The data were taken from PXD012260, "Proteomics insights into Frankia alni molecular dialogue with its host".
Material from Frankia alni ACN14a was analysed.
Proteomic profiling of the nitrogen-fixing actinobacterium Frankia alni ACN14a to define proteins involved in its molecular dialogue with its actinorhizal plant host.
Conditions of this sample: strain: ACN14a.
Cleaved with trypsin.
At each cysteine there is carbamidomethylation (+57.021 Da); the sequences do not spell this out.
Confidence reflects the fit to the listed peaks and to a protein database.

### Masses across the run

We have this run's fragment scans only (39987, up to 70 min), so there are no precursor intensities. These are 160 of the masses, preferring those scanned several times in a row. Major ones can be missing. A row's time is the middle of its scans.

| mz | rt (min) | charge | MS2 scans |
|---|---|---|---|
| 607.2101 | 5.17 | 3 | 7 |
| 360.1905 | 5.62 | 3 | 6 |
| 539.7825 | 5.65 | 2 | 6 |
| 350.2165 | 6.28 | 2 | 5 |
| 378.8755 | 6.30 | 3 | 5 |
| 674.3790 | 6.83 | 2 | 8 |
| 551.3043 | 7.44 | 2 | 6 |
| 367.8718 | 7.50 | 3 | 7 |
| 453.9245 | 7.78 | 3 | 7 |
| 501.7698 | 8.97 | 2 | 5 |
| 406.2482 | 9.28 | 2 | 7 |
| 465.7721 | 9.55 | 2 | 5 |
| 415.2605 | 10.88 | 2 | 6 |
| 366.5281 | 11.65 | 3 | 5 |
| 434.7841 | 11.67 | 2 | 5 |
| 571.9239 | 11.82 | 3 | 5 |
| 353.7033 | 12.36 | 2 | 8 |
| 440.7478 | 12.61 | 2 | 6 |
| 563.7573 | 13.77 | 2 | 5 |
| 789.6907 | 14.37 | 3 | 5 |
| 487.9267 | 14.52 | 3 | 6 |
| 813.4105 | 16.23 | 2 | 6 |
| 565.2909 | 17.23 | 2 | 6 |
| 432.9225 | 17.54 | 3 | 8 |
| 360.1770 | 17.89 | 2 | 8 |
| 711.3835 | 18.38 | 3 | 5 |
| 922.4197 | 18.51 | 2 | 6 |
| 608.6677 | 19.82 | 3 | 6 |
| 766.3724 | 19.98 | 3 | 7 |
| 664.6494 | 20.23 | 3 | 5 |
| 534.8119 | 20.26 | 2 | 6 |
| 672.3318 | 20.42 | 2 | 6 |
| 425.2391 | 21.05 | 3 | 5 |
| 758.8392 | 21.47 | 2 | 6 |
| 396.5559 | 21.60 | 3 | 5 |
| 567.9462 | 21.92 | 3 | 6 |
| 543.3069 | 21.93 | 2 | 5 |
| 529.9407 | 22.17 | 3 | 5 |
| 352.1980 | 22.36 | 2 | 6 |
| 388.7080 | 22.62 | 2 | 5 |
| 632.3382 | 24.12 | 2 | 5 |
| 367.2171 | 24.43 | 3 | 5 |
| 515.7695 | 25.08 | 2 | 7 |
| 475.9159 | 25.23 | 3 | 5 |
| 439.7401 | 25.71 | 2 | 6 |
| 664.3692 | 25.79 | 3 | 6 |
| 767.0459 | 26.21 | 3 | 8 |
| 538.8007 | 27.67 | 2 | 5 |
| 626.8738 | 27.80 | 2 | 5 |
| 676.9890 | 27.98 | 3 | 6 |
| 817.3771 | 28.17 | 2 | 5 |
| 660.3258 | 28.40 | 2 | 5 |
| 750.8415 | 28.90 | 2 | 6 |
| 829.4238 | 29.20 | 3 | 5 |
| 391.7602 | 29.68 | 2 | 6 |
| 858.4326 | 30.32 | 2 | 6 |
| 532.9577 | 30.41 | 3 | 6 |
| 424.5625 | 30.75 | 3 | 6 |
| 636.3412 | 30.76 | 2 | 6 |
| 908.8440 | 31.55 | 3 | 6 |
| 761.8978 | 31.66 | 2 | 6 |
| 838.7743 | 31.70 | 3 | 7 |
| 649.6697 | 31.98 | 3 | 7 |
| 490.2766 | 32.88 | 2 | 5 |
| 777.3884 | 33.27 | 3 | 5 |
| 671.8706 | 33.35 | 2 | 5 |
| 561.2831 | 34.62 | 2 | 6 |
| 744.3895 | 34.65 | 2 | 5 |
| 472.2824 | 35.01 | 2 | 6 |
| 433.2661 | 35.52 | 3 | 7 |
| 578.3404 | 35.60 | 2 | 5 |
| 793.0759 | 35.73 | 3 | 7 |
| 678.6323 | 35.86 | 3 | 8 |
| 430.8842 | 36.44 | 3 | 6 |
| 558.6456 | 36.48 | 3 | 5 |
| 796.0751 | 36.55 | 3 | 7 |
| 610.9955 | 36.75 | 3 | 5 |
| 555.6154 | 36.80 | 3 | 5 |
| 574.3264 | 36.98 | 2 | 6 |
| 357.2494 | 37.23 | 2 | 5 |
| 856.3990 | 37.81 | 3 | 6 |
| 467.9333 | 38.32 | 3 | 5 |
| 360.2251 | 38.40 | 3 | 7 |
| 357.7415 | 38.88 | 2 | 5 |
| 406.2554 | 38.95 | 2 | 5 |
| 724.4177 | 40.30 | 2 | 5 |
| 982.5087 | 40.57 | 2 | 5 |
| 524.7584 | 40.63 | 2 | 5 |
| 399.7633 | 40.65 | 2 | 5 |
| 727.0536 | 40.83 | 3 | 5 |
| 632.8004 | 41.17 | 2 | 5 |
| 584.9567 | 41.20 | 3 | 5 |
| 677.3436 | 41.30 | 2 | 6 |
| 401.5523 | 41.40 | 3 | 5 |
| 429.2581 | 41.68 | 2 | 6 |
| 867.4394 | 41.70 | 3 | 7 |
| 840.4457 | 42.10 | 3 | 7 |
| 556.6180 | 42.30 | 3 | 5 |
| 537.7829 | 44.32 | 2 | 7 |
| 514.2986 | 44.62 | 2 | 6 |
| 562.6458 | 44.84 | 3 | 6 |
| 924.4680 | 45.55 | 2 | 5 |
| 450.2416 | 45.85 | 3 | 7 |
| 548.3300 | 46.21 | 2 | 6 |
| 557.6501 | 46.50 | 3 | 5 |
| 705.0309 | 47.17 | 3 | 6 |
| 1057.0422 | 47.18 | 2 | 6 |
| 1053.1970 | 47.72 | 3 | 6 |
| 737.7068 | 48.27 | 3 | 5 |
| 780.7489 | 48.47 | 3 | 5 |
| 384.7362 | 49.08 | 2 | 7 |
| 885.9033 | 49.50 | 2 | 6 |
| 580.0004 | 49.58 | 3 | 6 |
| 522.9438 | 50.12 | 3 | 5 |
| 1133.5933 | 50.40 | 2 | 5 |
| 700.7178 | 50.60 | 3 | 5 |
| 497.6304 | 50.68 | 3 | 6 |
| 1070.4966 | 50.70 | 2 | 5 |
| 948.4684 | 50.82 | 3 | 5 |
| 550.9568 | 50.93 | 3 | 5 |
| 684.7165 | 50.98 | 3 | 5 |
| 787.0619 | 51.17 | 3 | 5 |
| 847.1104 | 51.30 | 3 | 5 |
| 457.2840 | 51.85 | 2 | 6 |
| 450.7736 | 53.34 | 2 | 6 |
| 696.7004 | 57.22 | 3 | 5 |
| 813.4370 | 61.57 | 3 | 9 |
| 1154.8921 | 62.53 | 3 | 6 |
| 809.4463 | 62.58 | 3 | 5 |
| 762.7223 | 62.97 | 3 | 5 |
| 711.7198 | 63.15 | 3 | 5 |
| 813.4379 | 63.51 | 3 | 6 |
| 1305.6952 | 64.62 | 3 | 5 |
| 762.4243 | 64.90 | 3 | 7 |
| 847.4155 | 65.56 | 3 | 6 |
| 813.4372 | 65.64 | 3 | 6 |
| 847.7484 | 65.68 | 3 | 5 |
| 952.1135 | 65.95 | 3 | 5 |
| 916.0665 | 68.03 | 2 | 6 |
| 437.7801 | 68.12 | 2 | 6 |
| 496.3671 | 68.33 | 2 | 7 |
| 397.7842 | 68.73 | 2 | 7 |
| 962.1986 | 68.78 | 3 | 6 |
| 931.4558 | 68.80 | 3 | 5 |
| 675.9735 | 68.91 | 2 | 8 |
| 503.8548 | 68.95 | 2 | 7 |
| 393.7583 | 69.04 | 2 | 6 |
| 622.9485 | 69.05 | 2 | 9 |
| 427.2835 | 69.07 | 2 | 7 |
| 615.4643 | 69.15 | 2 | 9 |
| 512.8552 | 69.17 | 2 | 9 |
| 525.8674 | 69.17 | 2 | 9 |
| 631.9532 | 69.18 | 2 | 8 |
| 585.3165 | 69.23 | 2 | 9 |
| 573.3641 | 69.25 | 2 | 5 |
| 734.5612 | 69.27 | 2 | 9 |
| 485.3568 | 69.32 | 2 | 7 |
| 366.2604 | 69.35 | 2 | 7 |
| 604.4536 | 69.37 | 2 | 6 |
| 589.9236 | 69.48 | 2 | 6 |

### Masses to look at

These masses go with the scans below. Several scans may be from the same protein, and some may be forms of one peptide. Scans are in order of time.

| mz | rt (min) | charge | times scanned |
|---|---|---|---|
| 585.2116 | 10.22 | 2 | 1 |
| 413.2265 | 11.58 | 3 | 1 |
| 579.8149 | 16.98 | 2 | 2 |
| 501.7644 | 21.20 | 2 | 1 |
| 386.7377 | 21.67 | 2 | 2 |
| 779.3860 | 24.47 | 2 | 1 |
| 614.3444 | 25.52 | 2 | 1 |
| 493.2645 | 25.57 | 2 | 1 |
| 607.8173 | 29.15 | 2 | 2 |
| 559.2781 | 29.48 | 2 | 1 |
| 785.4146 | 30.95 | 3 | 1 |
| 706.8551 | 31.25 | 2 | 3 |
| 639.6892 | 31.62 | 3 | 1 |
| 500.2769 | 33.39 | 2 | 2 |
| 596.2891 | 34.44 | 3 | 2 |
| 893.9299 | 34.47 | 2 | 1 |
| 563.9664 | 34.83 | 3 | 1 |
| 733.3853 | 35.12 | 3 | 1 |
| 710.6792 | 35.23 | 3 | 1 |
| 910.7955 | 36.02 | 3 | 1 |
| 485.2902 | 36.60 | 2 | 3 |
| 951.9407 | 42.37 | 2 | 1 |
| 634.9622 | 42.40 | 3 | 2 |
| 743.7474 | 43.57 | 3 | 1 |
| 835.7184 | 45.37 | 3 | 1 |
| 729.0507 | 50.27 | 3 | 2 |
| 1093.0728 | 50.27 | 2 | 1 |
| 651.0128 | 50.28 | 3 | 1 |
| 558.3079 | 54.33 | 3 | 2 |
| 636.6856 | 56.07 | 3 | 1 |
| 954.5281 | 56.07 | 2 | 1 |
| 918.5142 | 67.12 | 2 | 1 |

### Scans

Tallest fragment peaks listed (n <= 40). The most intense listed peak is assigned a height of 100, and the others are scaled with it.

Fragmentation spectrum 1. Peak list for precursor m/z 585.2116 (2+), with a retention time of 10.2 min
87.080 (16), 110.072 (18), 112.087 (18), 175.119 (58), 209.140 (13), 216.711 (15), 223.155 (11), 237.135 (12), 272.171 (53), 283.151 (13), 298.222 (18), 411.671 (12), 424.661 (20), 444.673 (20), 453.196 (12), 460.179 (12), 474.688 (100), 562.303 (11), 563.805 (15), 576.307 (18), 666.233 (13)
Peptide: no reliable match

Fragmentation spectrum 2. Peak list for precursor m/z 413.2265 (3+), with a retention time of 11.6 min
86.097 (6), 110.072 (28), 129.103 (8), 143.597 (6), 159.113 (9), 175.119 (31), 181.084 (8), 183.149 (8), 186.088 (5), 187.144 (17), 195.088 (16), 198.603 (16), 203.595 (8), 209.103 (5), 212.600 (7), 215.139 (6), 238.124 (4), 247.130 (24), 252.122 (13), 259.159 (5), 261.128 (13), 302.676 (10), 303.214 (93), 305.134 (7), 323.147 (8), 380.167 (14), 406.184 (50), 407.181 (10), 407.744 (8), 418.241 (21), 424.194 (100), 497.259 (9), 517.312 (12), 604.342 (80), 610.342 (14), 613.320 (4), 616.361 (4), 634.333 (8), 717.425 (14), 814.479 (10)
Peptide: HGQTPLSVDKR (confident)
From: Bifunctional protein (Ribonuclease H/phosphoglycerate mutase) (FRAAL2221, Q0RNL6)
Marked peaks: 86.10 is immonium L/I, 110.07 is immonium H, 143.60 is y2-NH3 2+, 175.12 is y1, 186.09 is internal GQ, 195.09 is b2, 203.60 is b4-H2O 2+, 212.60 is b4 2+, 252.12 is b5-H2O 2+, 259.16 is y4 2+, 261.13 is b5 2+, 302.68 is y5 2+, 303.21 is y2, 305.13 is b3-H2O, 323.15 is b3, 406.18 is b4-H2O, 407.74 is y7 2+, 418.24 is y3, 424.19 is b4, 517.31 is y4, 604.34 is y5, 634.33 is b6, 717.43 is y6, 814.48 is y7

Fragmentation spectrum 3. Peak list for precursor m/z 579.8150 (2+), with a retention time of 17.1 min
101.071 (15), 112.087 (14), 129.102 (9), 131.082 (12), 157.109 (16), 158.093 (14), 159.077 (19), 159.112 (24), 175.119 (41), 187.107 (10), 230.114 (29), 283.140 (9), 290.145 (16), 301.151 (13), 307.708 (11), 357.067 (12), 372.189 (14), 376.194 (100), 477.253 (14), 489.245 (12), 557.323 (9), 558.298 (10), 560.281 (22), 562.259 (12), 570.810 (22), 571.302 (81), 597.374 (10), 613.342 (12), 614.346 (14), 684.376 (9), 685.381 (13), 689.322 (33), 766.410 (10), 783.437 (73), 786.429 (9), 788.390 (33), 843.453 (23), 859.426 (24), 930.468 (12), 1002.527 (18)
Peptide: RLVVEADGGSR (fairly confident)
From: Bifunctional protein (Ribonuclease H/phosphoglycerate mutase) (FRAAL2221, Q0RNL6)
Marked peaks: 112.09 is immonium R-NH3, 157.11 is y1-H2O, 158.09 is y1-NH3, 175.12 is y1, 376.19 is y4, 562.26 is y6, 570.81 is p-H2O 2+, 571.30 is p-NH3 2+, 597.37 is b5, 766.41 is b7-NH3, 783.44 is b7, 1002.53 is y10

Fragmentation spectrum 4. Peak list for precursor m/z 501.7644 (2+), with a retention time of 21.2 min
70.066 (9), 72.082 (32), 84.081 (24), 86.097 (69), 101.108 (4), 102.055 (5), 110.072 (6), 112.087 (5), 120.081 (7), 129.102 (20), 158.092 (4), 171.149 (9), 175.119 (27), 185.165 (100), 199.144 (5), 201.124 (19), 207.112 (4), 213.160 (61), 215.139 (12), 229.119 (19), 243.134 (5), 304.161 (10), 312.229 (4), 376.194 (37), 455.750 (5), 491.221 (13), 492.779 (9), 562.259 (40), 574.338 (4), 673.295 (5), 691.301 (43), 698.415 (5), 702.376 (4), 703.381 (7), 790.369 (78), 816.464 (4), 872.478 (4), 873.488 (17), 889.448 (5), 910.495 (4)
Relative to scan 3, this peptide measures about 156.10 Da lighter. Shared peaks include scan 3's y1, y4 and y6.
Peptide: LVVEADGGSR (confident)
From: Bifunctional protein (Ribonuclease H/phosphoglycerate mutase) (FRAAL2221, Q0RNL6)
Marked peaks: 72.08 is immonium V, 86.10 is immonium L/I, 102.06 is immonium E, 112.09 is immonium R-NH3, 158.09 is y1-NH3, 171.15 is internal VV-CO, 175.12 is y1, 185.17 is a2, 199.14 is internal VV, 201.12 is internal VE-CO, 213.16 is b2, 229.12 is internal VE, 312.23 is b3, 376.19 is y4, 491.22 is y5, 562.26 is y6, 673.30 is y7-H2O, 691.30 is y7, 790.37 is y8

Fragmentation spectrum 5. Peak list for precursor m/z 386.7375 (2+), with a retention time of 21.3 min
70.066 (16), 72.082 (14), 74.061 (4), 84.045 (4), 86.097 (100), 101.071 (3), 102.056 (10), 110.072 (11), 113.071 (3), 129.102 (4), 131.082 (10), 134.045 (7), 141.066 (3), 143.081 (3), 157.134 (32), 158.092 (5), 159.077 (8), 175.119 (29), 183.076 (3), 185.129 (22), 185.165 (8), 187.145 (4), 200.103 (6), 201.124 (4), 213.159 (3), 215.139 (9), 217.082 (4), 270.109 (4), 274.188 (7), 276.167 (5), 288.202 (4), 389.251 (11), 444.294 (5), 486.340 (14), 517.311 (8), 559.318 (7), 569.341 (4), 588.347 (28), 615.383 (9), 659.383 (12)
Peptide: LAAQLTR (fairly confident)
From: Phosphoesterase (FRAAL3959, Q0RIR4)
Marked peaks: 74.06 is immonium T, 84.05 is immonium Q-NH3, 86.10 is immonium L/I, 101.07 is immonium Q, 143.08 is internal AA, 157.13 is a2, 158.09 is y1-NH3, 175.12 is y1, 185.13 is b2, 187.15 is internal LT-CO, 200.10 is internal AQ, 215.14 is internal LT, 276.17 is y2, 389.25 is y3, 517.31 is y4, 588.35 is y5, 659.38 is y6

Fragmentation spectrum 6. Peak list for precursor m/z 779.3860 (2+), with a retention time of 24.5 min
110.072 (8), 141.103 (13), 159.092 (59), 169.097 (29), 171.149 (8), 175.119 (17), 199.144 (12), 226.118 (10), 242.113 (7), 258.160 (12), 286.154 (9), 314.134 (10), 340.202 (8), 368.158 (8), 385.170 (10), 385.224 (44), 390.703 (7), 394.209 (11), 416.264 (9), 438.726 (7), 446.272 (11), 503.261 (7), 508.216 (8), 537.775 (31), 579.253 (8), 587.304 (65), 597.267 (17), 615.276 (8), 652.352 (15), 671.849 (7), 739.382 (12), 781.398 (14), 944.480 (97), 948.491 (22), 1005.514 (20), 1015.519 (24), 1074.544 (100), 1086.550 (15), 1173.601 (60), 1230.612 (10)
Peptide: TDPAPAGPAPAGPAPDR (fairly confident)
From: Serine protease (Partial match) (FRAAL6089, Q0RCW1)
Marked peaks: 175.12 is y1, 226.12 is internal PAG, 314.13 is b3, 385.17 is b4, 390.70 is y8 2+, 394.21 is internal PAPAG, 503.26 is y11 2+, 587.30 is y13 2+, 948.49 is y10, 1005.51 is y11, 1173.60 is y13
Probable co-eluting peptide: VVWVPTHSPGSHVR [z=2] - 199.14 is b2, 385.22 is b3, 652.35 is y6, 739.38 is y7, 1074.54 is y10

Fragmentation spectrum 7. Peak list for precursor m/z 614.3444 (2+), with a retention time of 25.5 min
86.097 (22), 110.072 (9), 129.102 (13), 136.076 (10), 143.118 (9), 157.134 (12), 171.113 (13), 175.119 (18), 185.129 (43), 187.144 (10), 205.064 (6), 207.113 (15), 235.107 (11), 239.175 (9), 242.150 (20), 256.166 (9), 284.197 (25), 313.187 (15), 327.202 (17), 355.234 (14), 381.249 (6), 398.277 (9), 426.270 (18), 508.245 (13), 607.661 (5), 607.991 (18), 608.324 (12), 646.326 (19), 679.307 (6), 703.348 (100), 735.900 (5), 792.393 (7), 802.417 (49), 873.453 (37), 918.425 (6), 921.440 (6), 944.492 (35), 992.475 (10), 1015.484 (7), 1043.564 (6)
Peptide: LAVAAVGGSQQAR (confident)
From: Methylcrotonyl-CoA carboxylase beta chain, mitochondrial (3-Methylcrotonyl-CoA carboxylase 2) (MCCase beta subunit) (3-methylcrotonyl-CoA:carbon dioxide ligase beta subunit) (accD, Q0RN97)
Marked peaks: 86.10 is immonium L/I, 143.12 is internal AV-CO, 157.13 is a2, 171.11 is internal AV, 175.12 is y1, 185.13 is b2, 242.15 is internal AVA, 284.20 is b3, 313.19 is internal AVAA, 355.23 is b4, 398.28 is a5, 426.27 is b5, 646.33 is y6, 703.35 is y7, 802.42 is y8, 873.45 is y9, 944.49 is y10, 1043.56 is y11

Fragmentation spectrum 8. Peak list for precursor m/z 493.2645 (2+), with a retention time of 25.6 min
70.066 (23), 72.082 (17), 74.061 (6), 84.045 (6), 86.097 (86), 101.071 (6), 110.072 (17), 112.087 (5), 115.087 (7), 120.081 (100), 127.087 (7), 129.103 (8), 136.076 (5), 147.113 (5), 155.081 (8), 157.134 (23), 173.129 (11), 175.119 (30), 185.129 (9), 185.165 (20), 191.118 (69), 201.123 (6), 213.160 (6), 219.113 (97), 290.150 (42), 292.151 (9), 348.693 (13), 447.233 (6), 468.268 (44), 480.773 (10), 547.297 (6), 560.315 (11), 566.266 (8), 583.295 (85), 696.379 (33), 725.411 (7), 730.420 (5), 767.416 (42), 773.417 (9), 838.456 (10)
Peptide: not identified

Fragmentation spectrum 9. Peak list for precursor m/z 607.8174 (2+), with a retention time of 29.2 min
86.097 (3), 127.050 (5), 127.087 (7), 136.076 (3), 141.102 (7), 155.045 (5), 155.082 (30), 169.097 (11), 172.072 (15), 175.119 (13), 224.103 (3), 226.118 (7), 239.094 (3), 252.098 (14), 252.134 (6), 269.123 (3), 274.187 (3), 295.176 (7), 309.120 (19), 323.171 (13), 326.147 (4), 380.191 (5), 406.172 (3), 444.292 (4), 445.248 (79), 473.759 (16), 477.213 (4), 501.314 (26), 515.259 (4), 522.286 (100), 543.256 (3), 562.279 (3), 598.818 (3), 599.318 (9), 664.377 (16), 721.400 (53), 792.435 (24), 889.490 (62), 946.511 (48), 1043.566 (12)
Peptide: GNPGPAGYGAVVR (confident)
From: Bifunctional protein (Ribonuclease H/phosphoglycerate mutase) (FRAAL2221, Q0RNL6)
Marked peaks: 127.09 is internal PG-CO, 136.08 is immonium Y, 141.10 is internal PA-CO, 155.05 is b2-NH3, 155.08 is internal PG, 169.10 is internal PA, 172.07 is b2, 175.12 is y1, 226.12 is internal GPA, 252.10 is b3-NH3, 252.13 is internal PGP, 269.12 is b3, 274.19 is y2, 309.12 is b4-NH3, 323.17 is internal PGPA, 326.15 is b4, 380.19 is internal PGPAG, 406.17 is b5-NH3, 444.29 is y4, 445.25 is y9 2+, 473.76 is y10 2+, 477.21 is b6-NH3, 501.31 is y5, 522.29 is y11 2+, 543.26 is internal PGPAGY, 598.82 is p-H2O 2+, 664.38 is y6, 721.40 is y7, 792.44 is y8, 889.49 is y9, 946.51 is y10, 1043.57 is y11

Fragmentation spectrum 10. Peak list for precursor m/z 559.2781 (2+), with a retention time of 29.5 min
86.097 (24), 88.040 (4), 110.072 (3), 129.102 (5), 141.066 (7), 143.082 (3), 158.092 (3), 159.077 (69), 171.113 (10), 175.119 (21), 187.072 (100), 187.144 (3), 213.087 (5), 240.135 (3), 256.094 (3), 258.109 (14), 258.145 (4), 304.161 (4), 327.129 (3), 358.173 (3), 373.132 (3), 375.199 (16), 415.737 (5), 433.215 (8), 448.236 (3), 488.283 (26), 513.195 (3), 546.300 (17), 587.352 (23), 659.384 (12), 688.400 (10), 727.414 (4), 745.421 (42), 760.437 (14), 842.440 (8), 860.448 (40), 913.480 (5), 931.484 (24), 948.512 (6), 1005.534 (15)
Peptide: DAADGTVLAER (confident)
From: Bifunctional protein (Ribonuclease H/phosphoglycerate mutase) (FRAAL2221, Q0RNL6)
Marked peaks: 86.10 is immonium L/I, 88.04 is a1, 143.08 is internal AA, 158.09 is y1-NH3, 159.08 is a2, 175.12 is y1, 187.07 is b2, 240.14 is internal GTV-H2O, 258.11 is b3, 258.15 is internal GTV, 304.16 is y2, 358.17 is y3-NH3, 373.13 is b4, 375.20 is y3, 488.28 is y4, 513.20 is b6-H2O, 587.35 is y5, 688.40 is y6, 727.41 is y7-H2O, 745.42 is y7, 842.44 is y8-H2O, 860.45 is y8, 913.48 is y9-H2O, 931.48 is y9

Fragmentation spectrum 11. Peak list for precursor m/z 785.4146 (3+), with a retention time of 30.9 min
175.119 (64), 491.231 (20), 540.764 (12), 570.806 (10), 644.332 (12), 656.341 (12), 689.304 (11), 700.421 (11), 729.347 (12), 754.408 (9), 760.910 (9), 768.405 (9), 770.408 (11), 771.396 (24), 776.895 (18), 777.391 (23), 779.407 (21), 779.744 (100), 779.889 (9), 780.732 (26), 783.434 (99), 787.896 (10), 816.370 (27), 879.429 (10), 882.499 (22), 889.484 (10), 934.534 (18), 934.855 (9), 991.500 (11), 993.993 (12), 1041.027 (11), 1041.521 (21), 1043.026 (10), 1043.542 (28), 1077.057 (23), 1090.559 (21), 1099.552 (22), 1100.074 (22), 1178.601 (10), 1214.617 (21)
Peptide: RLVVEADGGSRGNPGPAGYGAVVR (fairly confident)
From: Bifunctional protein (Ribonuclease H/phosphoglycerate mutase) (FRAAL2221, Q0RNL6)
Marked peaks: 175.12 is y1, 570.81 is b11 2+, 656.34 is b13 2+, 777.39 is y17-H2O 2+, 779.41 is p-H2O 3+, 779.74 is p-NH3 3+, 783.43 is b7, 879.43 is y19 2+, 889.48 is y9, 991.50 is b21 2+, 1041.03 is b22 2+, 1041.52 is b22 2+ isotope, 1043.03 is y22 2+, 1090.56 is b23 2+, 1099.55 is y23 2+, 1214.62 is y13

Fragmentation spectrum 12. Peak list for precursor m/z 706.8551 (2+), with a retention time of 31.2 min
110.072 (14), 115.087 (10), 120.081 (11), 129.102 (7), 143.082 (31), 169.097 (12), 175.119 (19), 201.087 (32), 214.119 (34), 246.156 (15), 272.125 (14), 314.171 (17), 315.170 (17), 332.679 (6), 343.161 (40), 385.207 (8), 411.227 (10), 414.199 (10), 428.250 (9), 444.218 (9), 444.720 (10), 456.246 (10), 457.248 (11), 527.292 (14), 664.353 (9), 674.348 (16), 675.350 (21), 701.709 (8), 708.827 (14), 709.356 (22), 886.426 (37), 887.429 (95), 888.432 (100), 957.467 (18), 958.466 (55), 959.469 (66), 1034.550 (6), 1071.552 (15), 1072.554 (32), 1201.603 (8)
Peptide: AAAEIAPDAEVEAR (confident)
From: Bifunctional protein (Ribonuclease H/phosphoglycerate mutase) (FRAAL2221, Q0RNL6)
Marked peaks: 115.09 is a2, 143.08 is b2, 175.12 is y1, 214.12 is b3, 246.16 is y2, 272.13 is internal AAE, 314.17 is internal AEI, 343.16 is b4, 385.21 is internal AAEI, 411.23 is internal EIAP, 428.25 is a5, 456.25 is b5, 674.35 is y6, 886.43 is y8, 957.47 is y9

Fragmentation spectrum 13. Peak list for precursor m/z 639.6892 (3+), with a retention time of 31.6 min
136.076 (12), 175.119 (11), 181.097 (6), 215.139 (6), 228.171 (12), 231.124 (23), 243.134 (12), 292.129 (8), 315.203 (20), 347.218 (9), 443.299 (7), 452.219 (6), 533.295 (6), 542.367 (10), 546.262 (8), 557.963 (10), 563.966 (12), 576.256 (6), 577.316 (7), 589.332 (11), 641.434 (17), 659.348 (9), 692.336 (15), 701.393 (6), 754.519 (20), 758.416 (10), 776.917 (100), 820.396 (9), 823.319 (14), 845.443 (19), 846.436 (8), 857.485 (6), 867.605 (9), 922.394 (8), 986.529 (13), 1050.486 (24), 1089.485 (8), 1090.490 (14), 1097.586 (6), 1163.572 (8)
Peptide: VKHPAMRPLADEAAALAR (fairly confident)
From: Bifunctional protein (Ribonuclease H/phosphoglycerate mutase) (FRAAL2221, Q0RNL6)
Marked peaks: 175.12 is y1, 228.17 is b2, 347.22 is b3-H2O, 563.97 is y16 3+, 701.39 is y7, 776.92 is y15 2+, 845.44 is y16 2+, 1097.59 is y11

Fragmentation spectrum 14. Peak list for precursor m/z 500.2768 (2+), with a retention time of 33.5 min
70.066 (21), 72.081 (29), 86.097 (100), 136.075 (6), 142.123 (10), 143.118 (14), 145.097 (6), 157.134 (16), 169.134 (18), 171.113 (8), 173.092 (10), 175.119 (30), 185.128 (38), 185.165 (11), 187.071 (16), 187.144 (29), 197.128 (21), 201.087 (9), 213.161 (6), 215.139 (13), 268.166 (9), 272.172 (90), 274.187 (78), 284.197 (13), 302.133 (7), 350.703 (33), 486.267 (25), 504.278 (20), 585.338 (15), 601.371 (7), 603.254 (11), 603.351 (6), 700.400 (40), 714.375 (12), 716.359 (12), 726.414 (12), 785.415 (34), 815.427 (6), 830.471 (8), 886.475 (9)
Peptide: LTAEVPDVR (confident)
From: LysR family transcriptional regulator (FRAAL4426, Q0RHG0)
Marked peaks: 70.07 is immonium P, 72.08 is immonium V, 86.10 is immonium L/I, 145.10 is internal TA-CO, 173.09 is internal TA, 175.12 is y1, 187.14 is a2, 197.13 is b2-H2O, 201.09 is internal AE, 215.14 is b2, 268.17 is b3-H2O, 274.19 is y2, 302.13 is internal TAE, 486.27 is y4, 585.34 is y5, 714.38 is y6, 785.42 is y7

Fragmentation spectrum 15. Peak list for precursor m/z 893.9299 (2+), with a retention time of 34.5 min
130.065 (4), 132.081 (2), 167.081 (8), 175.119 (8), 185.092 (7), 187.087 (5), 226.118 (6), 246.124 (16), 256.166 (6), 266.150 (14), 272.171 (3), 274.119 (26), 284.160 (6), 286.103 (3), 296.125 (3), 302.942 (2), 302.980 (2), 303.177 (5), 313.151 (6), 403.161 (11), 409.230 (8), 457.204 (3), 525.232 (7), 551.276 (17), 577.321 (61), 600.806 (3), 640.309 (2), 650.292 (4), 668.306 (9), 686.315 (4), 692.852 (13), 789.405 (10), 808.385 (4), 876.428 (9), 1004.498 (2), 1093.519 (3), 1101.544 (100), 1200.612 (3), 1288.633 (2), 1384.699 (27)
Peptide: SWEPSVPQSPDPAPHR (confident)
From: Bifunctional protein (Ribonuclease H/phosphoglycerate mutase) (FRAAL2221, Q0RNL6)
Marked peaks: 167.08 is internal PS-H2O, 175.12 is y1, 185.09 is internal PS, 226.12 is internal PQ, 246.12 is a2, 266.15 is internal PAP, 274.12 is b2, 284.16 is internal PSV, 313.15 is internal PQS, 403.16 is b3, 409.23 is y3, 525.23 is internal PQSPD, 551.28 is y10 2+, 577.32 is y5, 600.81 is y11 2+, 668.31 is b6-H2O, 686.32 is b6, 692.85 is y13 2+, 789.41 is y7, 876.43 is y8, 1004.50 is y9, 1101.54 is y10, 1200.61 is y11, 1384.70 is y13

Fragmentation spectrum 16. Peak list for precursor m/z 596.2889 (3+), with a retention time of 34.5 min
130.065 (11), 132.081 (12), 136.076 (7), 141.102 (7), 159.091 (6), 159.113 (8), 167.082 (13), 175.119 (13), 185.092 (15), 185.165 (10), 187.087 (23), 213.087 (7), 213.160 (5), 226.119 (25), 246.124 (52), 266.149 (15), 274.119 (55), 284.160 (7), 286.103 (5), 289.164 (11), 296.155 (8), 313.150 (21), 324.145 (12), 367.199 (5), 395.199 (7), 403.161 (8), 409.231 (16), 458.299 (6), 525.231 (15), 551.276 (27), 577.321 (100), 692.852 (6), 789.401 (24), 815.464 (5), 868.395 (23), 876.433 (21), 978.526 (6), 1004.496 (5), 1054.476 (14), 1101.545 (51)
Same neutral mass as scan 15, at another charge and at about the same time. Shared peaks include scan 15's y3, y5, y7, y8, y9, y10, y10 2+ and y13 2+.
Peptide: SWEPSVPQSPDPAPHR (confident)
From: Bifunctional protein (Ribonuclease H/phosphoglycerate mutase) (FRAAL2221, Q0RNL6)
Marked peaks: 159.09 is immonium W, 167.08 is internal PS-H2O, 175.12 is y1, 185.09 is internal PS, 213.09 is internal PD, 226.12 is internal PQ, 246.12 is a2, 266.15 is internal PAP, 274.12 is b2, 284.16 is internal PSV, 289.16 is y5 2+, 313.15 is internal PQS, 403.16 is b3, 409.23 is y3, 525.23 is internal PQSPD, 551.28 is y10 2+, 577.32 is y5, 692.85 is y13 2+, 789.40 is y7, 876.43 is y8, 1004.50 is y9, 1101.55 is y10

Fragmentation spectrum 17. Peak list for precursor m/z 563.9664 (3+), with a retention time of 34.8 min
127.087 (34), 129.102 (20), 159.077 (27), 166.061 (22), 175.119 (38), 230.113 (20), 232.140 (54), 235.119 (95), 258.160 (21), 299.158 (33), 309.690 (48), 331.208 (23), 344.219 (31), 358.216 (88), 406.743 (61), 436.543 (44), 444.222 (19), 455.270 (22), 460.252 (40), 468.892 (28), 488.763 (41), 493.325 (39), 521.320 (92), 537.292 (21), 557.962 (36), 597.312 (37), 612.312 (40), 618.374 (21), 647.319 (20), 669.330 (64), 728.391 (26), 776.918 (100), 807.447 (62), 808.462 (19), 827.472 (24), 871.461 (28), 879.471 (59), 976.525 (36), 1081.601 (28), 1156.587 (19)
Peptide: HPAMRPLADEAAALAR (tentative)
From: Bifunctional protein (Ribonuclease H/phosphoglycerate mutase) (FRAAL2221, Q0RNL6), if the peptide is right
Marked peaks: 175.12 is y1, 235.12 is b2, 557.96 is p-H2O 3+, 728.39 is y14 2+, 776.92 is y15 2+
Probable co-eluting peptide: ARPPVPPPPIGPAPDGR [z=3] - 232.14 is y2, 444.22 is y4, 521.32 is b5, 612.31 is y6, 618.37 is b6, 669.33 is y7, 879.47 is y9, 976.53 is y10

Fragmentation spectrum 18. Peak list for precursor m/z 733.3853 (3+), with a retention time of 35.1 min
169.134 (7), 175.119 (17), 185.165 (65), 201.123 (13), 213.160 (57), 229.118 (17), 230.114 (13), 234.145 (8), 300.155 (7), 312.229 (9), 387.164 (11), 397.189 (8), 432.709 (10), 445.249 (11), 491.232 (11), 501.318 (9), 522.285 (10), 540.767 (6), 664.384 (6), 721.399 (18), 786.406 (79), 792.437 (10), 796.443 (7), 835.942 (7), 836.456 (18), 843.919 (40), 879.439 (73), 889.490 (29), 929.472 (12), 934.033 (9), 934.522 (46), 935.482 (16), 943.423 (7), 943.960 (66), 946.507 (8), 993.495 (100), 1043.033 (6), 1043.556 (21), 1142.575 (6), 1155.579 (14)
Against scan 11, the neutral mass is about 156.09 Da lighter. The peaks in common include that scan's y1, y9, y19 2+ and y22 2+.
Peptide: LVVEADGGSRGNPGPAGYGAVVR (confident)
From: Bifunctional protein (Ribonuclease H/phosphoglycerate mutase) (FRAAL2221, Q0RNL6)
Marked peaks: 175.12 is y1, 185.17 is a2, 201.12 is internal VE-CO, 213.16 is b2, 229.12 is internal VE, 300.16 is internal VEA, 312.23 is b3, 445.25 is y9 2+, 501.32 is y5, 522.29 is y11 2+, 664.38 is y6, 721.40 is y7, 786.41 is y17 2+, 792.44 is y8, 843.92 is y18 2+, 879.44 is y19 2+, 889.49 is y9, 943.96 is y20 2+, 946.51 is y10, 993.50 is y21 2+, 1043.03 is y22 2+, 1043.56 is y11, 1155.58 is b12

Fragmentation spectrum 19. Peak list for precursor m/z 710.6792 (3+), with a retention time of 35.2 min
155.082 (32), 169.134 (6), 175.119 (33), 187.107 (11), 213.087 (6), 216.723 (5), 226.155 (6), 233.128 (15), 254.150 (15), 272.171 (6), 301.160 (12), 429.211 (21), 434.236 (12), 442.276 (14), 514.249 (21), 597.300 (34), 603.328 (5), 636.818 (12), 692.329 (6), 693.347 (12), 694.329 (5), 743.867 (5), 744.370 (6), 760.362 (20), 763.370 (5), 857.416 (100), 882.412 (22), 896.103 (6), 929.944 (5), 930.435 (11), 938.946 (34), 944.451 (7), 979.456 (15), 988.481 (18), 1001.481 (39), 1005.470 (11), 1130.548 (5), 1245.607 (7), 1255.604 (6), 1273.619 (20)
Peptide: GPVLDRYAEQGSPYYSTAR (confident)
From: Methylcrotonyl-CoA carboxylase beta chain, mitochondrial (3-Methylcrotonyl-CoA carboxylase 2) (MCCase beta subunit) (3-methylcrotonyl-CoA:carbon dioxide ligase beta subunit) (accD, Q0RN97)
Marked peaks: 155.08 is b2, 175.12 is y1, 226.16 is a3, 254.15 is b3, 429.21 is y7 2+, 434.24 is y4, 597.30 is y5, 760.36 is y6, 857.42 is y7, 882.41 is y15 2+, 929.94 is y16-H2O 2+, 930.44 is y16-NH3 2+, 938.95 is y16 2+, 944.45 is y8, 988.48 is y17 2+, 1255.60 is b12-H2O, 1273.62 is b12

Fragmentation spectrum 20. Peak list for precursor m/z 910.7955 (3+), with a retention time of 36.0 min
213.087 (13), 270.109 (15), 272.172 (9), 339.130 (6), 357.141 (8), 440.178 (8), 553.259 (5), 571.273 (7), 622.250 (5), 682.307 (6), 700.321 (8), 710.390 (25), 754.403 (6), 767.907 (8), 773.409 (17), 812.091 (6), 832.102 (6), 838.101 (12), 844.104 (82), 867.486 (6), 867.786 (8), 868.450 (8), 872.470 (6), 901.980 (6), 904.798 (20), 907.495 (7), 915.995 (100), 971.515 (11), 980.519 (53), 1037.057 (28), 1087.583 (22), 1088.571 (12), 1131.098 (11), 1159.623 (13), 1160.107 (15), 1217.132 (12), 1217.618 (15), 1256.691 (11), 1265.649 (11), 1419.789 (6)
Peptide: EAPDGSTIEPAKDGTIYITAGSAGRPR (fairly confident)
From: Phosphoesterase (FRAAL3959, Q0RIR4)
Marked peaks: 213.09 is internal PD, 270.11 is internal PDG, 272.17 is y2, 357.14 is internal PDGS, 571.27 is internal PDGSTI, 710.39 is y14 2+, 754.40 is y8-NH3, 767.91 is y15 2+, 844.10 is y25 3+, 867.79 is y26 3+, 872.47 is y9, 904.80 is p-H2O 3+, 916.00 is y18 2+, 971.52 is y19-H2O 2+, 980.52 is y19 2+, 1037.06 is y20 2+, 1087.58 is y21 2+, 1131.10 is y22 2+, 1217.13 is y24 2+, 1265.65 is y25 2+

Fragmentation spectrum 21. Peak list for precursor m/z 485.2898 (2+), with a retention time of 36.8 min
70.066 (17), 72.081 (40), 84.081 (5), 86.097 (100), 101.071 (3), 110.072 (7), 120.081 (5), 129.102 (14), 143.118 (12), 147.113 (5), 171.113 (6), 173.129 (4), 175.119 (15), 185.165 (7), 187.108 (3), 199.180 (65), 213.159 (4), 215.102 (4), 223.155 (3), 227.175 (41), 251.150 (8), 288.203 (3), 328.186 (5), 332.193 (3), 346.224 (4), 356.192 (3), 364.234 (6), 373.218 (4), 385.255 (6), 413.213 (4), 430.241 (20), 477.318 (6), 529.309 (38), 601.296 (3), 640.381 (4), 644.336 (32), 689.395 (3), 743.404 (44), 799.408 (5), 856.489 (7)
Peptide: ILVDVGPTR (confident)
From: Phosphoesterase (FRAAL3959, Q0RIR4)
Marked peaks: 70.07 is immonium P, 72.08 is immonium V, 86.10 is immonium L/I, 175.12 is y1, 185.17 is internal LV-CO, 187.11 is internal VD-CO, 199.18 is a2, 213.16 is internal LV, 215.10 is internal VD, 227.18 is b2, 328.19 is internal LVD, 356.19 is y3-NH3, 373.22 is y3, 413.21 is y4-NH3, 430.24 is y4, 529.31 is y5, 644.34 is y6, 743.40 is y7, 856.49 is y8
Probable co-eluting peptide: HLIIPDVAM[+15.9949]DGQK [z=3] - 147.11 is y1, 251.15 is b2, 332.19 is y3, 364.23 is b3, 477.32 is b4, 689.40 is b6

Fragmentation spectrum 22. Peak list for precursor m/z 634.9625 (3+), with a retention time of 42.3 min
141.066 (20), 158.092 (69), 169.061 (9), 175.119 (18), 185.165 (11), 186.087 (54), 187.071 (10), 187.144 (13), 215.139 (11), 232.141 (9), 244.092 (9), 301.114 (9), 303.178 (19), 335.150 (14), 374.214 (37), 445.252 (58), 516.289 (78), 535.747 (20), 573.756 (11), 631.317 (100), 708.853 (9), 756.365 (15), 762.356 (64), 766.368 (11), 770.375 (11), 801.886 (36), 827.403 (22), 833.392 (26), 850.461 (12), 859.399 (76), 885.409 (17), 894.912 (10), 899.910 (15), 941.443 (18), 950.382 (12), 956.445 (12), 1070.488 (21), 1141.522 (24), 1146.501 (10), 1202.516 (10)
Peptide: NADADRLANEAMDAAAAGR (confident)
From: Bifunctional protein (Ribonuclease H/phosphoglycerate mutase) (FRAAL2221, Q0RNL6)
Marked peaks: 158.09 is a2, 169.06 is b2-NH3, 175.12 is y1, 186.09 is b2, 187.07 is internal AD, 232.14 is y2, 244.09 is internal NE, 301.11 is b3, 303.18 is y3, 374.21 is y4, 445.25 is y5, 516.29 is y6, 535.75 is b10 2+, 631.32 is y7, 708.85 is y14 2+, 756.37 is b7, 762.36 is y8, 766.37 is y15 2+, 801.89 is y16 2+, 827.40 is b8, 833.39 is y9, 859.40 is y17 2+, 894.91 is y18 2+, 941.44 is b9, 1070.49 is b10, 1141.52 is b11

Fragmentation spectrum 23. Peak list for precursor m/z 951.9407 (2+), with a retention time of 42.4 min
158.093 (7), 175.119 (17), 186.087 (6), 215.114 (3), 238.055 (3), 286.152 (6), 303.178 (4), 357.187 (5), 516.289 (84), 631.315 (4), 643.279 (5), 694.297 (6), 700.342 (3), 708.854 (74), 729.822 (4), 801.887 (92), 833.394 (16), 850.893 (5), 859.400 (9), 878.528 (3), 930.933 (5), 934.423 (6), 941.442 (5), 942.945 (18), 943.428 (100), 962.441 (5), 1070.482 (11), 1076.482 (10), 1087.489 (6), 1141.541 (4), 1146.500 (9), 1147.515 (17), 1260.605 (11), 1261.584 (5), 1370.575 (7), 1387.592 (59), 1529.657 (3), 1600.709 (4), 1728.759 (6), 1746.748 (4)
Same neutral mass as scan 22, at another charge and at about the same time. Shared peaks include that scan's y1, y3, y6, y7, y9, y14 2+, y16 2+ and y17 2+.
Peptide: NADADRLANEAMDAAAAGR (confident)
From: Bifunctional protein (Ribonuclease H/phosphoglycerate mutase) (FRAAL2221, Q0RNL6)
Marked peaks: 158.09 is a2, 175.12 is y1, 186.09 is b2, 215.11 is y2-NH3, 286.15 is y3-NH3, 303.18 is y3, 357.19 is y4-NH3, 516.29 is y6, 631.32 is y7, 643.28 is b6, 694.30 is b13 2+, 700.34 is y14-NH3 2+, 708.85 is y14 2+, 729.82 is b14 2+, 801.89 is y16 2+, 833.39 is y9, 850.89 is y17-NH3 2+, 859.40 is y17 2+, 941.44 is b9, 943.43 is p-NH3 2+, 962.44 is y10, 1070.48 is b10, 1076.48 is y11, 1147.52 is y12, 1260.61 is y13, 1370.58 is b13-NH3, 1387.59 is b13, 1529.66 is b15, 1600.71 is b16, 1728.76 is b18

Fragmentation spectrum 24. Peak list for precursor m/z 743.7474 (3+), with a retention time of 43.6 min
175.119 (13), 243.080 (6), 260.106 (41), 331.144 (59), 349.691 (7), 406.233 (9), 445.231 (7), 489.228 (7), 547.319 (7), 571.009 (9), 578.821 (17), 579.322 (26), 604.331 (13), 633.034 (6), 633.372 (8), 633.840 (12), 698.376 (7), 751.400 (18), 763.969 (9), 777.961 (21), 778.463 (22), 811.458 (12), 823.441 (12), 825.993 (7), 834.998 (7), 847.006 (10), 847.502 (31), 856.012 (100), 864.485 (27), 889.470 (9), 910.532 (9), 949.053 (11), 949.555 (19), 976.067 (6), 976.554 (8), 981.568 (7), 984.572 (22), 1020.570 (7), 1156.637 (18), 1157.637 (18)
Peptide: LHGHPVGIVANNGVLFGESALK (fairly confident)
From: Methylcrotonyl-CoA carboxylase beta chain, mitochondrial (3-Methylcrotonyl-CoA carboxylase 2) (MCCase beta subunit) (3-methylcrotonyl-CoA:carbon dioxide ligase beta subunit) (accD, Q0RN97)
Marked peaks: 349.69 is b7 2+, 406.23 is b8 2+, 445.23 is b4, 604.33 is y6, 633.84 is b13 2+, 698.38 is b7, 751.40 is y7, 811.46 is b8, 864.49 is y8, 910.53 is b9, 981.57 is b10, 1020.57 is y10

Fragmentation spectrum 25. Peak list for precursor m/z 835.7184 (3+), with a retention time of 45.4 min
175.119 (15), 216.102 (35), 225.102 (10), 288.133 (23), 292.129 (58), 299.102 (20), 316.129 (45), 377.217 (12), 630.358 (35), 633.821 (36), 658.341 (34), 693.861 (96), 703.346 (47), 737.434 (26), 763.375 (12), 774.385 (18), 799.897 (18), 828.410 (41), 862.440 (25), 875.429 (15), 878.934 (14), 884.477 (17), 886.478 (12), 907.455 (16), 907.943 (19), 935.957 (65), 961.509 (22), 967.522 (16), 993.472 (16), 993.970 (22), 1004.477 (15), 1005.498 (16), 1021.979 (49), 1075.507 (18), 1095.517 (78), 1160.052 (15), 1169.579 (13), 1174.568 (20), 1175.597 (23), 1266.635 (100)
Peptide: WEFGDGGTGPDAPGRPYDSAISPR (confident)
From: PKD domain-containing protein (FRAAL5177, Q0RFC9)
Marked peaks: 175.12 is y1, 288.13 is a2, 316.13 is b2, 630.36 is y6, 658.34 is y12 2+, 693.86 is y13 2+, 799.90 is y15 2+, 828.41 is y16 2+, 878.93 is y17 2+, 907.46 is y18 2+, 935.96 is y19 2+, 993.47 is y20 2+, 993.97 is y20 2+ isotope, 1005.50 is y9, 1021.98 is y21 2+, 1095.52 is y22 2+
Probable co-eluting peptide: VTHPDGGVVVVDVSAAETAPACDLK [z=3] - 703.35 is y6, 763.38 is b8, 774.39 is y7, 862.44 is b9, 875.43 is y8, 961.51 is b10, 1004.48 is y9, 1075.51 is y10

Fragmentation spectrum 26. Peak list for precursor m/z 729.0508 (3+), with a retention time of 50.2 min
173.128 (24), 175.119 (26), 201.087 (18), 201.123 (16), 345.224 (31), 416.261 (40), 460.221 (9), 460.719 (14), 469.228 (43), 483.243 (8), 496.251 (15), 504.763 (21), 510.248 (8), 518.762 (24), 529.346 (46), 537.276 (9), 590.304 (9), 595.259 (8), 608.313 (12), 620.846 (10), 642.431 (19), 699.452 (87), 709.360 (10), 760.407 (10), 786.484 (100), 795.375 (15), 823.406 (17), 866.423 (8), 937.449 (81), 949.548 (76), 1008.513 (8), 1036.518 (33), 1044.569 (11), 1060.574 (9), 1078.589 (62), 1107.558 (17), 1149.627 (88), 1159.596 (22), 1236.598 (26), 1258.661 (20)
Peptide: AASIGHATNNVAEYSGLIAGLR (confident)
From: Bifunctional protein (Ribonuclease H/phosphoglycerate mutase) (FRAAL2221, Q0RNL6)
Marked peaks: 173.13 is internal SI-CO, 175.12 is y1, 201.09 is internal AE, 201.12 is internal SI, 345.22 is y3, 416.26 is y4, 460.22 is b10-H2O 2+, 460.72 is b10-NH3 2+, 469.23 is b10 2+, 510.25 is b11-NH3 2+, 518.76 is b11 2+, 529.35 is y5, 537.28 is b6, 590.30 is b7-H2O, 608.31 is b7, 642.43 is y6, 699.45 is y7, 709.36 is b8, 786.48 is y8, 823.41 is b9, 937.45 is b10, 949.55 is y9, 1036.52 is b11, 1060.57 is y10-H2O, 1078.59 is y10, 1107.56 is b12, 1149.63 is y11, 1236.60 is b13

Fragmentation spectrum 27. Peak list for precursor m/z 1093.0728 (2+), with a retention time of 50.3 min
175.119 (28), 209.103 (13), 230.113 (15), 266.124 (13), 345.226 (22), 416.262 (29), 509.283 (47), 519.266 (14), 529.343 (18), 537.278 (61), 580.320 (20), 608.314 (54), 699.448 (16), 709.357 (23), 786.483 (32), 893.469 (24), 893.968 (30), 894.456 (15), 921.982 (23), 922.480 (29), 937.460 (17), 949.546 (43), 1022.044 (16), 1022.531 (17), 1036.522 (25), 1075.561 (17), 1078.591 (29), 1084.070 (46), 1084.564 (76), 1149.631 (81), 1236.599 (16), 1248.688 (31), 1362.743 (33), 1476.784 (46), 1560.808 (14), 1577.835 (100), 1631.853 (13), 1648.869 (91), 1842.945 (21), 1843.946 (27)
The same neutral mass as scan 26, in a different charge state and at about the same time. Shared peaks include that scan's y3, y4, y5, y7, y8, y9, y10 and y11.
Peptide: AASIGHATNNVAEYSGLIAGLR (confident)
From: Bifunctional protein (Ribonuclease H/phosphoglycerate mutase) (FRAAL2221, Q0RNL6)
Marked peaks: 175.12 is y1, 209.10 is internal HA, 230.11 is b3, 266.12 is internal GHA, 345.23 is y3, 416.26 is y4, 509.28 is a6, 519.27 is b6-H2O, 529.34 is y5, 537.28 is b6, 580.32 is a7, 608.31 is b7, 699.45 is y7, 709.36 is b8, 786.48 is y8, 893.47 is y17 2+, 893.97 is y17 2+ isotope, 921.98 is y18 2+, 922.48 is y18 2+ isotope, 937.46 is b10, 949.55 is y9, 1022.04 is y20 2+, 1036.52 is b11, 1078.59 is y10, 1084.07 is p-H2O 2+, 1084.56 is p-NH3 2+, 1149.63 is y11, 1236.60 is b13, 1248.69 is y12, 1362.74 is y13, 1476.78 is y14, 1560.81 is y15-NH3, 1577.84 is y15, 1631.85 is y16-NH3, 1648.87 is y16, 1842.95 is y18, 1843.95 is y18 isotope

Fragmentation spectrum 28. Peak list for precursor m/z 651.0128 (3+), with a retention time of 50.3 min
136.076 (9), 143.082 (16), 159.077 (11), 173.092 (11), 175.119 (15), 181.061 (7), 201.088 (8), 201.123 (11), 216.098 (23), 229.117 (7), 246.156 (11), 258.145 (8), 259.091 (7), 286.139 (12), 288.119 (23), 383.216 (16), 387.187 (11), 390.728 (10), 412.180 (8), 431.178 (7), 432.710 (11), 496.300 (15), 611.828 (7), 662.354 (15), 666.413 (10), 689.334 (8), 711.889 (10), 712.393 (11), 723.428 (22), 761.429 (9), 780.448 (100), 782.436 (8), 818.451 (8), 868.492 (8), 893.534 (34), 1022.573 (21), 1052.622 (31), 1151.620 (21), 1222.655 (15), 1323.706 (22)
Peptide: AATGEVVTAEELGGGLLHAR (confident)
From: Methylcrotonyl-CoA carboxylase beta chain, mitochondrial (3-Methylcrotonyl-CoA carboxylase 2) (MCCase beta subunit) (3-methylcrotonyl-CoA:carbon dioxide ligase beta subunit) (accD, Q0RN97)
Marked peaks: 143.08 is b2, 159.08 is internal TG, 173.09 is internal AT, 175.12 is y1, 201.09 is internal AE, 201.12 is internal VT, 229.12 is internal EV, 246.16 is y2, 259.09 is internal EE, 286.14 is internal GEV, 288.12 is internal TGE, 383.22 is y3, 387.19 is internal TGEV, 390.73 is y8 2+, 412.18 is b5-H2O, 431.18 is internal TAEE, 496.30 is y4, 611.83 is y12 2+, 662.35 is y13 2+, 711.89 is y14 2+, 712.39 is y14 2+ isotope, 723.43 is y7, 761.43 is y15 2+, 780.45 is y8, 893.53 is y9, 1022.57 is y10, 1151.62 is y11, 1222.66 is y12, 1323.71 is y13

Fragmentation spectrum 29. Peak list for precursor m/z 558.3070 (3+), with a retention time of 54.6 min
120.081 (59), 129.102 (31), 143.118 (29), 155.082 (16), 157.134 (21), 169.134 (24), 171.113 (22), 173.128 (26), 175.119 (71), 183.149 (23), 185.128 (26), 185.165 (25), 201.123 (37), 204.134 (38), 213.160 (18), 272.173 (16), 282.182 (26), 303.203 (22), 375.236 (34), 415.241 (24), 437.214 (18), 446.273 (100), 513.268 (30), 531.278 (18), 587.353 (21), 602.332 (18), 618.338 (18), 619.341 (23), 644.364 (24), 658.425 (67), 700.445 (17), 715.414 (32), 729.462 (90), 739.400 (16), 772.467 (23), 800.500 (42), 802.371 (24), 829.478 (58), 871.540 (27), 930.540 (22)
Peptide: ISVMGGEQAAAVLATVR (confident)
From: Methylcrotonyl-CoA carboxylase beta chain, mitochondrial (3-Methylcrotonyl-CoA carboxylase 2) (MCCase beta subunit) (3-methylcrotonyl-CoA:carbon dioxide ligase beta subunit) (accD, Q0RN97)
Marked peaks: 143.12 is internal AV-CO, 157.13 is internal LA-CO, 171.11 is internal AV, 173.13 is a2, 175.12 is y1, 185.13 is internal LA, 185.17 is internal VL-CO, 201.12 is b2, 213.16 is internal VL, 282.18 is b3-H2O, 375.24 is y3, 446.27 is y4, 658.43 is y6, 729.46 is y7, 800.50 is y8, 802.37 is b8, 871.54 is y9

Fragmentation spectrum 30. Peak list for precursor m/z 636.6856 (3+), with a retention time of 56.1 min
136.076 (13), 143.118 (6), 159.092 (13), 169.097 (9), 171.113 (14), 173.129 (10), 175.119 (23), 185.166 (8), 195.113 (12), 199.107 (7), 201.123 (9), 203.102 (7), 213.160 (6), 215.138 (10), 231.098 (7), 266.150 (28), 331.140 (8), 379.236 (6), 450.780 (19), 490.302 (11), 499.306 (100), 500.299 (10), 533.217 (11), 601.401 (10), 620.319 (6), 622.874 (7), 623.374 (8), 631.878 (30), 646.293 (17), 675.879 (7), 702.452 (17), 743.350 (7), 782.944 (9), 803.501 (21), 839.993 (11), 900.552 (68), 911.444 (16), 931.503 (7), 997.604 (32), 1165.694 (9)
Peptide: LSGWMAPPAPPTTTVLLR (confident)
From: Bifunctional protein (Ribonuclease H/phosphoglycerate mutase) (FRAAL2221, Q0RNL6)
Marked peaks: 159.09 is immonium W, 169.10 is internal AP, 171.11 is internal PT-CO, 173.13 is a2, 175.12 is y1, 185.17 is internal VL-CO, 195.11 is internal PP, 199.11 is internal PT, 201.12 is b2, 203.10 is internal TT, 213.16 is internal VL, 266.15 is internal APP, 331.14 is internal SGW, 450.78 is y8 2+, 490.30 is y9-H2O 2+, 499.31 is y9 2+, 601.40 is y5, 622.87 is y12-H2O 2+, 623.37 is y12-H2O 2+ isotope, 631.88 is y12 2+, 702.45 is y6, 743.35 is b7, 803.50 is y7, 900.55 is y8, 911.44 is b9, 997.60 is y9, 1165.69 is y11

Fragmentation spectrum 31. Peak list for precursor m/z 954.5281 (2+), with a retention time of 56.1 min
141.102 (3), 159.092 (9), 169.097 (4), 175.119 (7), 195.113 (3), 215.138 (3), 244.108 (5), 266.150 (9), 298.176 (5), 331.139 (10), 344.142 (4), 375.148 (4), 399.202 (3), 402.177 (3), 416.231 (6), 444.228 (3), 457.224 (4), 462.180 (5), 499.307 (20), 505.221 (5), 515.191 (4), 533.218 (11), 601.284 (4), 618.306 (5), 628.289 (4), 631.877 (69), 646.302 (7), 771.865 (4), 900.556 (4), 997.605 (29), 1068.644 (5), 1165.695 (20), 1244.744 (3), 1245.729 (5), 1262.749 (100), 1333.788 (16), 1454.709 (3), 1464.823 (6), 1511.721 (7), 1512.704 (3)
The same neutral mass as scan 30, in a different charge state and at about the same time. The peaks in common include that scan's y1, y8, y9, y9 2+, y11 and y12 2+.
Peptide: LSGWMAPPAPPTTTVLLR (fairly confident)
From: Bifunctional protein (Ribonuclease H/phosphoglycerate mutase) (FRAAL2221, Q0RNL6)
Marked peaks: 141.10 is internal AP-CO, 159.09 is immonium W, 169.10 is internal AP, 175.12 is y1, 195.11 is internal PP, 244.11 is internal GW, 266.15 is internal APP, 331.14 is internal SGW, 375.15 is internal GWM, 416.23 is a4, 444.23 is b4, 462.18 is internal SGWM, 499.31 is y9 2+, 618.31 is a6, 628.29 is b6-H2O, 631.88 is y12 2+, 646.30 is b6, 900.56 is y8, 997.61 is y9, 1068.64 is y10, 1165.70 is y11, 1244.74 is y12-H2O, 1245.73 is y12-NH3, 1262.75 is y12, 1333.79 is y13, 1464.82 is y14

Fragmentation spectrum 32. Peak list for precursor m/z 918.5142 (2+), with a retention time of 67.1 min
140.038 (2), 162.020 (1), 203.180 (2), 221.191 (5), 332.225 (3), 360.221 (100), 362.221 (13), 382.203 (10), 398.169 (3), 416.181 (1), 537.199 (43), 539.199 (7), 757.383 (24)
Peptide: no reliable match

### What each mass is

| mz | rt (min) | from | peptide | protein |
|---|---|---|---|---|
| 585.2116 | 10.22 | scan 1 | unassigned | - |
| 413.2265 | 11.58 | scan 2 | HGQTPLSVDKR | Bifunctional protein (Ribonuclease H/phosphoglycerate mutase) (Q0RNL6) |
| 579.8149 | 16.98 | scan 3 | RLVVEADGGSR | Bifunctional protein (Ribonuclease H/phosphoglycerate mutase) (Q0RNL6) |
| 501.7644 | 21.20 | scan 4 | LVVEADGGSR | Bifunctional protein (Ribonuclease H/phosphoglycerate mutase) (Q0RNL6) |
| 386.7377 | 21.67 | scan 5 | LAAQLTR | Phosphoesterase (Q0RIR4) |
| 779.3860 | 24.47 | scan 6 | TDPAPAGPAPAGPAPDR | Serine protease (Partial match) (Q0RCW1) |
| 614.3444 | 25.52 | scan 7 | LAVAAVGGSQQAR | accD |
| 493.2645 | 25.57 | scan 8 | unassigned | - |
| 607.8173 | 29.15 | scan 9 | GNPGPAGYGAVVR | Bifunctional protein (Ribonuclease H/phosphoglycerate mutase) (Q0RNL6) |
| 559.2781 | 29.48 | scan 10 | DAADGTVLAER | Bifunctional protein (Ribonuclease H/phosphoglycerate mutase) (Q0RNL6) |
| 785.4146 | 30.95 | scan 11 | RLVVEADGGSRGNPGPAGYGAVVR | Bifunctional protein (Ribonuclease H/phosphoglycerate mutase) (Q0RNL6) |
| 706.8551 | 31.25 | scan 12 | AAAEIAPDAEVEAR | Bifunctional protein (Ribonuclease H/phosphoglycerate mutase) (Q0RNL6) |
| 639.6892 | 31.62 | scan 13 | VKHPAMRPLADEAAALAR | Bifunctional protein (Ribonuclease H/phosphoglycerate mutase) (Q0RNL6) |
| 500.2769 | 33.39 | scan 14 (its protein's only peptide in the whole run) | LTAEVPDVR | LysR family transcriptional regulator (Q0RHG0) (rests on one peptide) |
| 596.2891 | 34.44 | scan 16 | SWEPSVPQSPDPAPHR | Bifunctional protein (Ribonuclease H/phosphoglycerate mutase) (Q0RNL6) |
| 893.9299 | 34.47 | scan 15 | SWEPSVPQSPDPAPHR | Bifunctional protein (Ribonuclease H/phosphoglycerate mutase) (Q0RNL6) |
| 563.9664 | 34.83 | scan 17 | HPAMRPLADEAAALAR (uncertain) | Bifunctional protein (Ribonuclease H/phosphoglycerate mutase) (Q0RNL6), if the peptide is right |
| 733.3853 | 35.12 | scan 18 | LVVEADGGSRGNPGPAGYGAVVR | Bifunctional protein (Ribonuclease H/phosphoglycerate mutase) (Q0RNL6) |
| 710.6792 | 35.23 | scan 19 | GPVLDRYAEQGSPYYSTAR | accD |
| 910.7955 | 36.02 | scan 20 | EAPDGSTIEPAKDGTIYITAGSAGRPR | Phosphoesterase (Q0RIR4) |
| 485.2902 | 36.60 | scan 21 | ILVDVGPTR | Phosphoesterase (Q0RIR4) |
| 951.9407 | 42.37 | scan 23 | NADADRLANEAMDAAAAGR | Bifunctional protein (Ribonuclease H/phosphoglycerate mutase) (Q0RNL6) |
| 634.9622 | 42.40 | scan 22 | NADADRLANEAMDAAAAGR | Bifunctional protein (Ribonuclease H/phosphoglycerate mutase) (Q0RNL6) |
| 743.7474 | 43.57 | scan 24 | LHGHPVGIVANNGVLFGESALK | accD |
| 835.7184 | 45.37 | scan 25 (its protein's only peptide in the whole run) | WEFGDGGTGPDAPGRPYDSAISPR | PKD domain-containing protein (Q0RFC9) (rests on one peptide) |
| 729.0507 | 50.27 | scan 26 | AASIGHATNNVAEYSGLIAGLR | Bifunctional protein (Ribonuclease H/phosphoglycerate mutase) (Q0RNL6) |
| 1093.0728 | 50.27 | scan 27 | AASIGHATNNVAEYSGLIAGLR | Bifunctional protein (Ribonuclease H/phosphoglycerate mutase) (Q0RNL6) |
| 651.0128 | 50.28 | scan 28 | AATGEVVTAEELGGGLLHAR | accD |
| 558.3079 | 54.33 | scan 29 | ISVMGGEQAAAVLATVR | accD |
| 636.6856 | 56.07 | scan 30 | LSGWMAPPAPPTTTVLLR | Bifunctional protein (Ribonuclease H/phosphoglycerate mutase) (Q0RNL6) |
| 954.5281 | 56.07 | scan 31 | LSGWMAPPAPPTTTVLLR | Bifunctional protein (Ribonuclease H/phosphoglycerate mutase) (Q0RNL6) |
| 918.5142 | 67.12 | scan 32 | unassigned | - |

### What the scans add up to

- Scans 2, 3, 4, 9, 10, 11, 12, 13, 15, 16, 18, 22, 23, 26, 27, 30 and 31: 13 peptides of Bifunctional protein (Ribonuclease H/phosphoglycerate mutase) (FRAAL2221, Q0RNL6). These scans cover residues 22-92, 108-125, 140-174 and 181-209 of its 394 residues. Scan 17 may belong here too.
- Scans 5, 20 and 21: 3 peptides of Phosphoesterase (FRAAL3959, Q0RIR4). These scans cover residues 88-94, 101-109 and 441-467 of its 560 residues.
- Scans 7, 19, 24, 28 and 29: 5 peptides of Methylcrotonyl-CoA carboxylase beta chain, mitochondrial (3-Methylcrotonyl-CoA carboxylase 2) (MCCase beta subunit) (3-methylcrotonyl-CoA:carbon dioxide ligase beta subunit) (accD, Q0RN97). These scans cover residues 39-51, 227-246, 340-361, 448-464 and 485-503 of its 541 residues.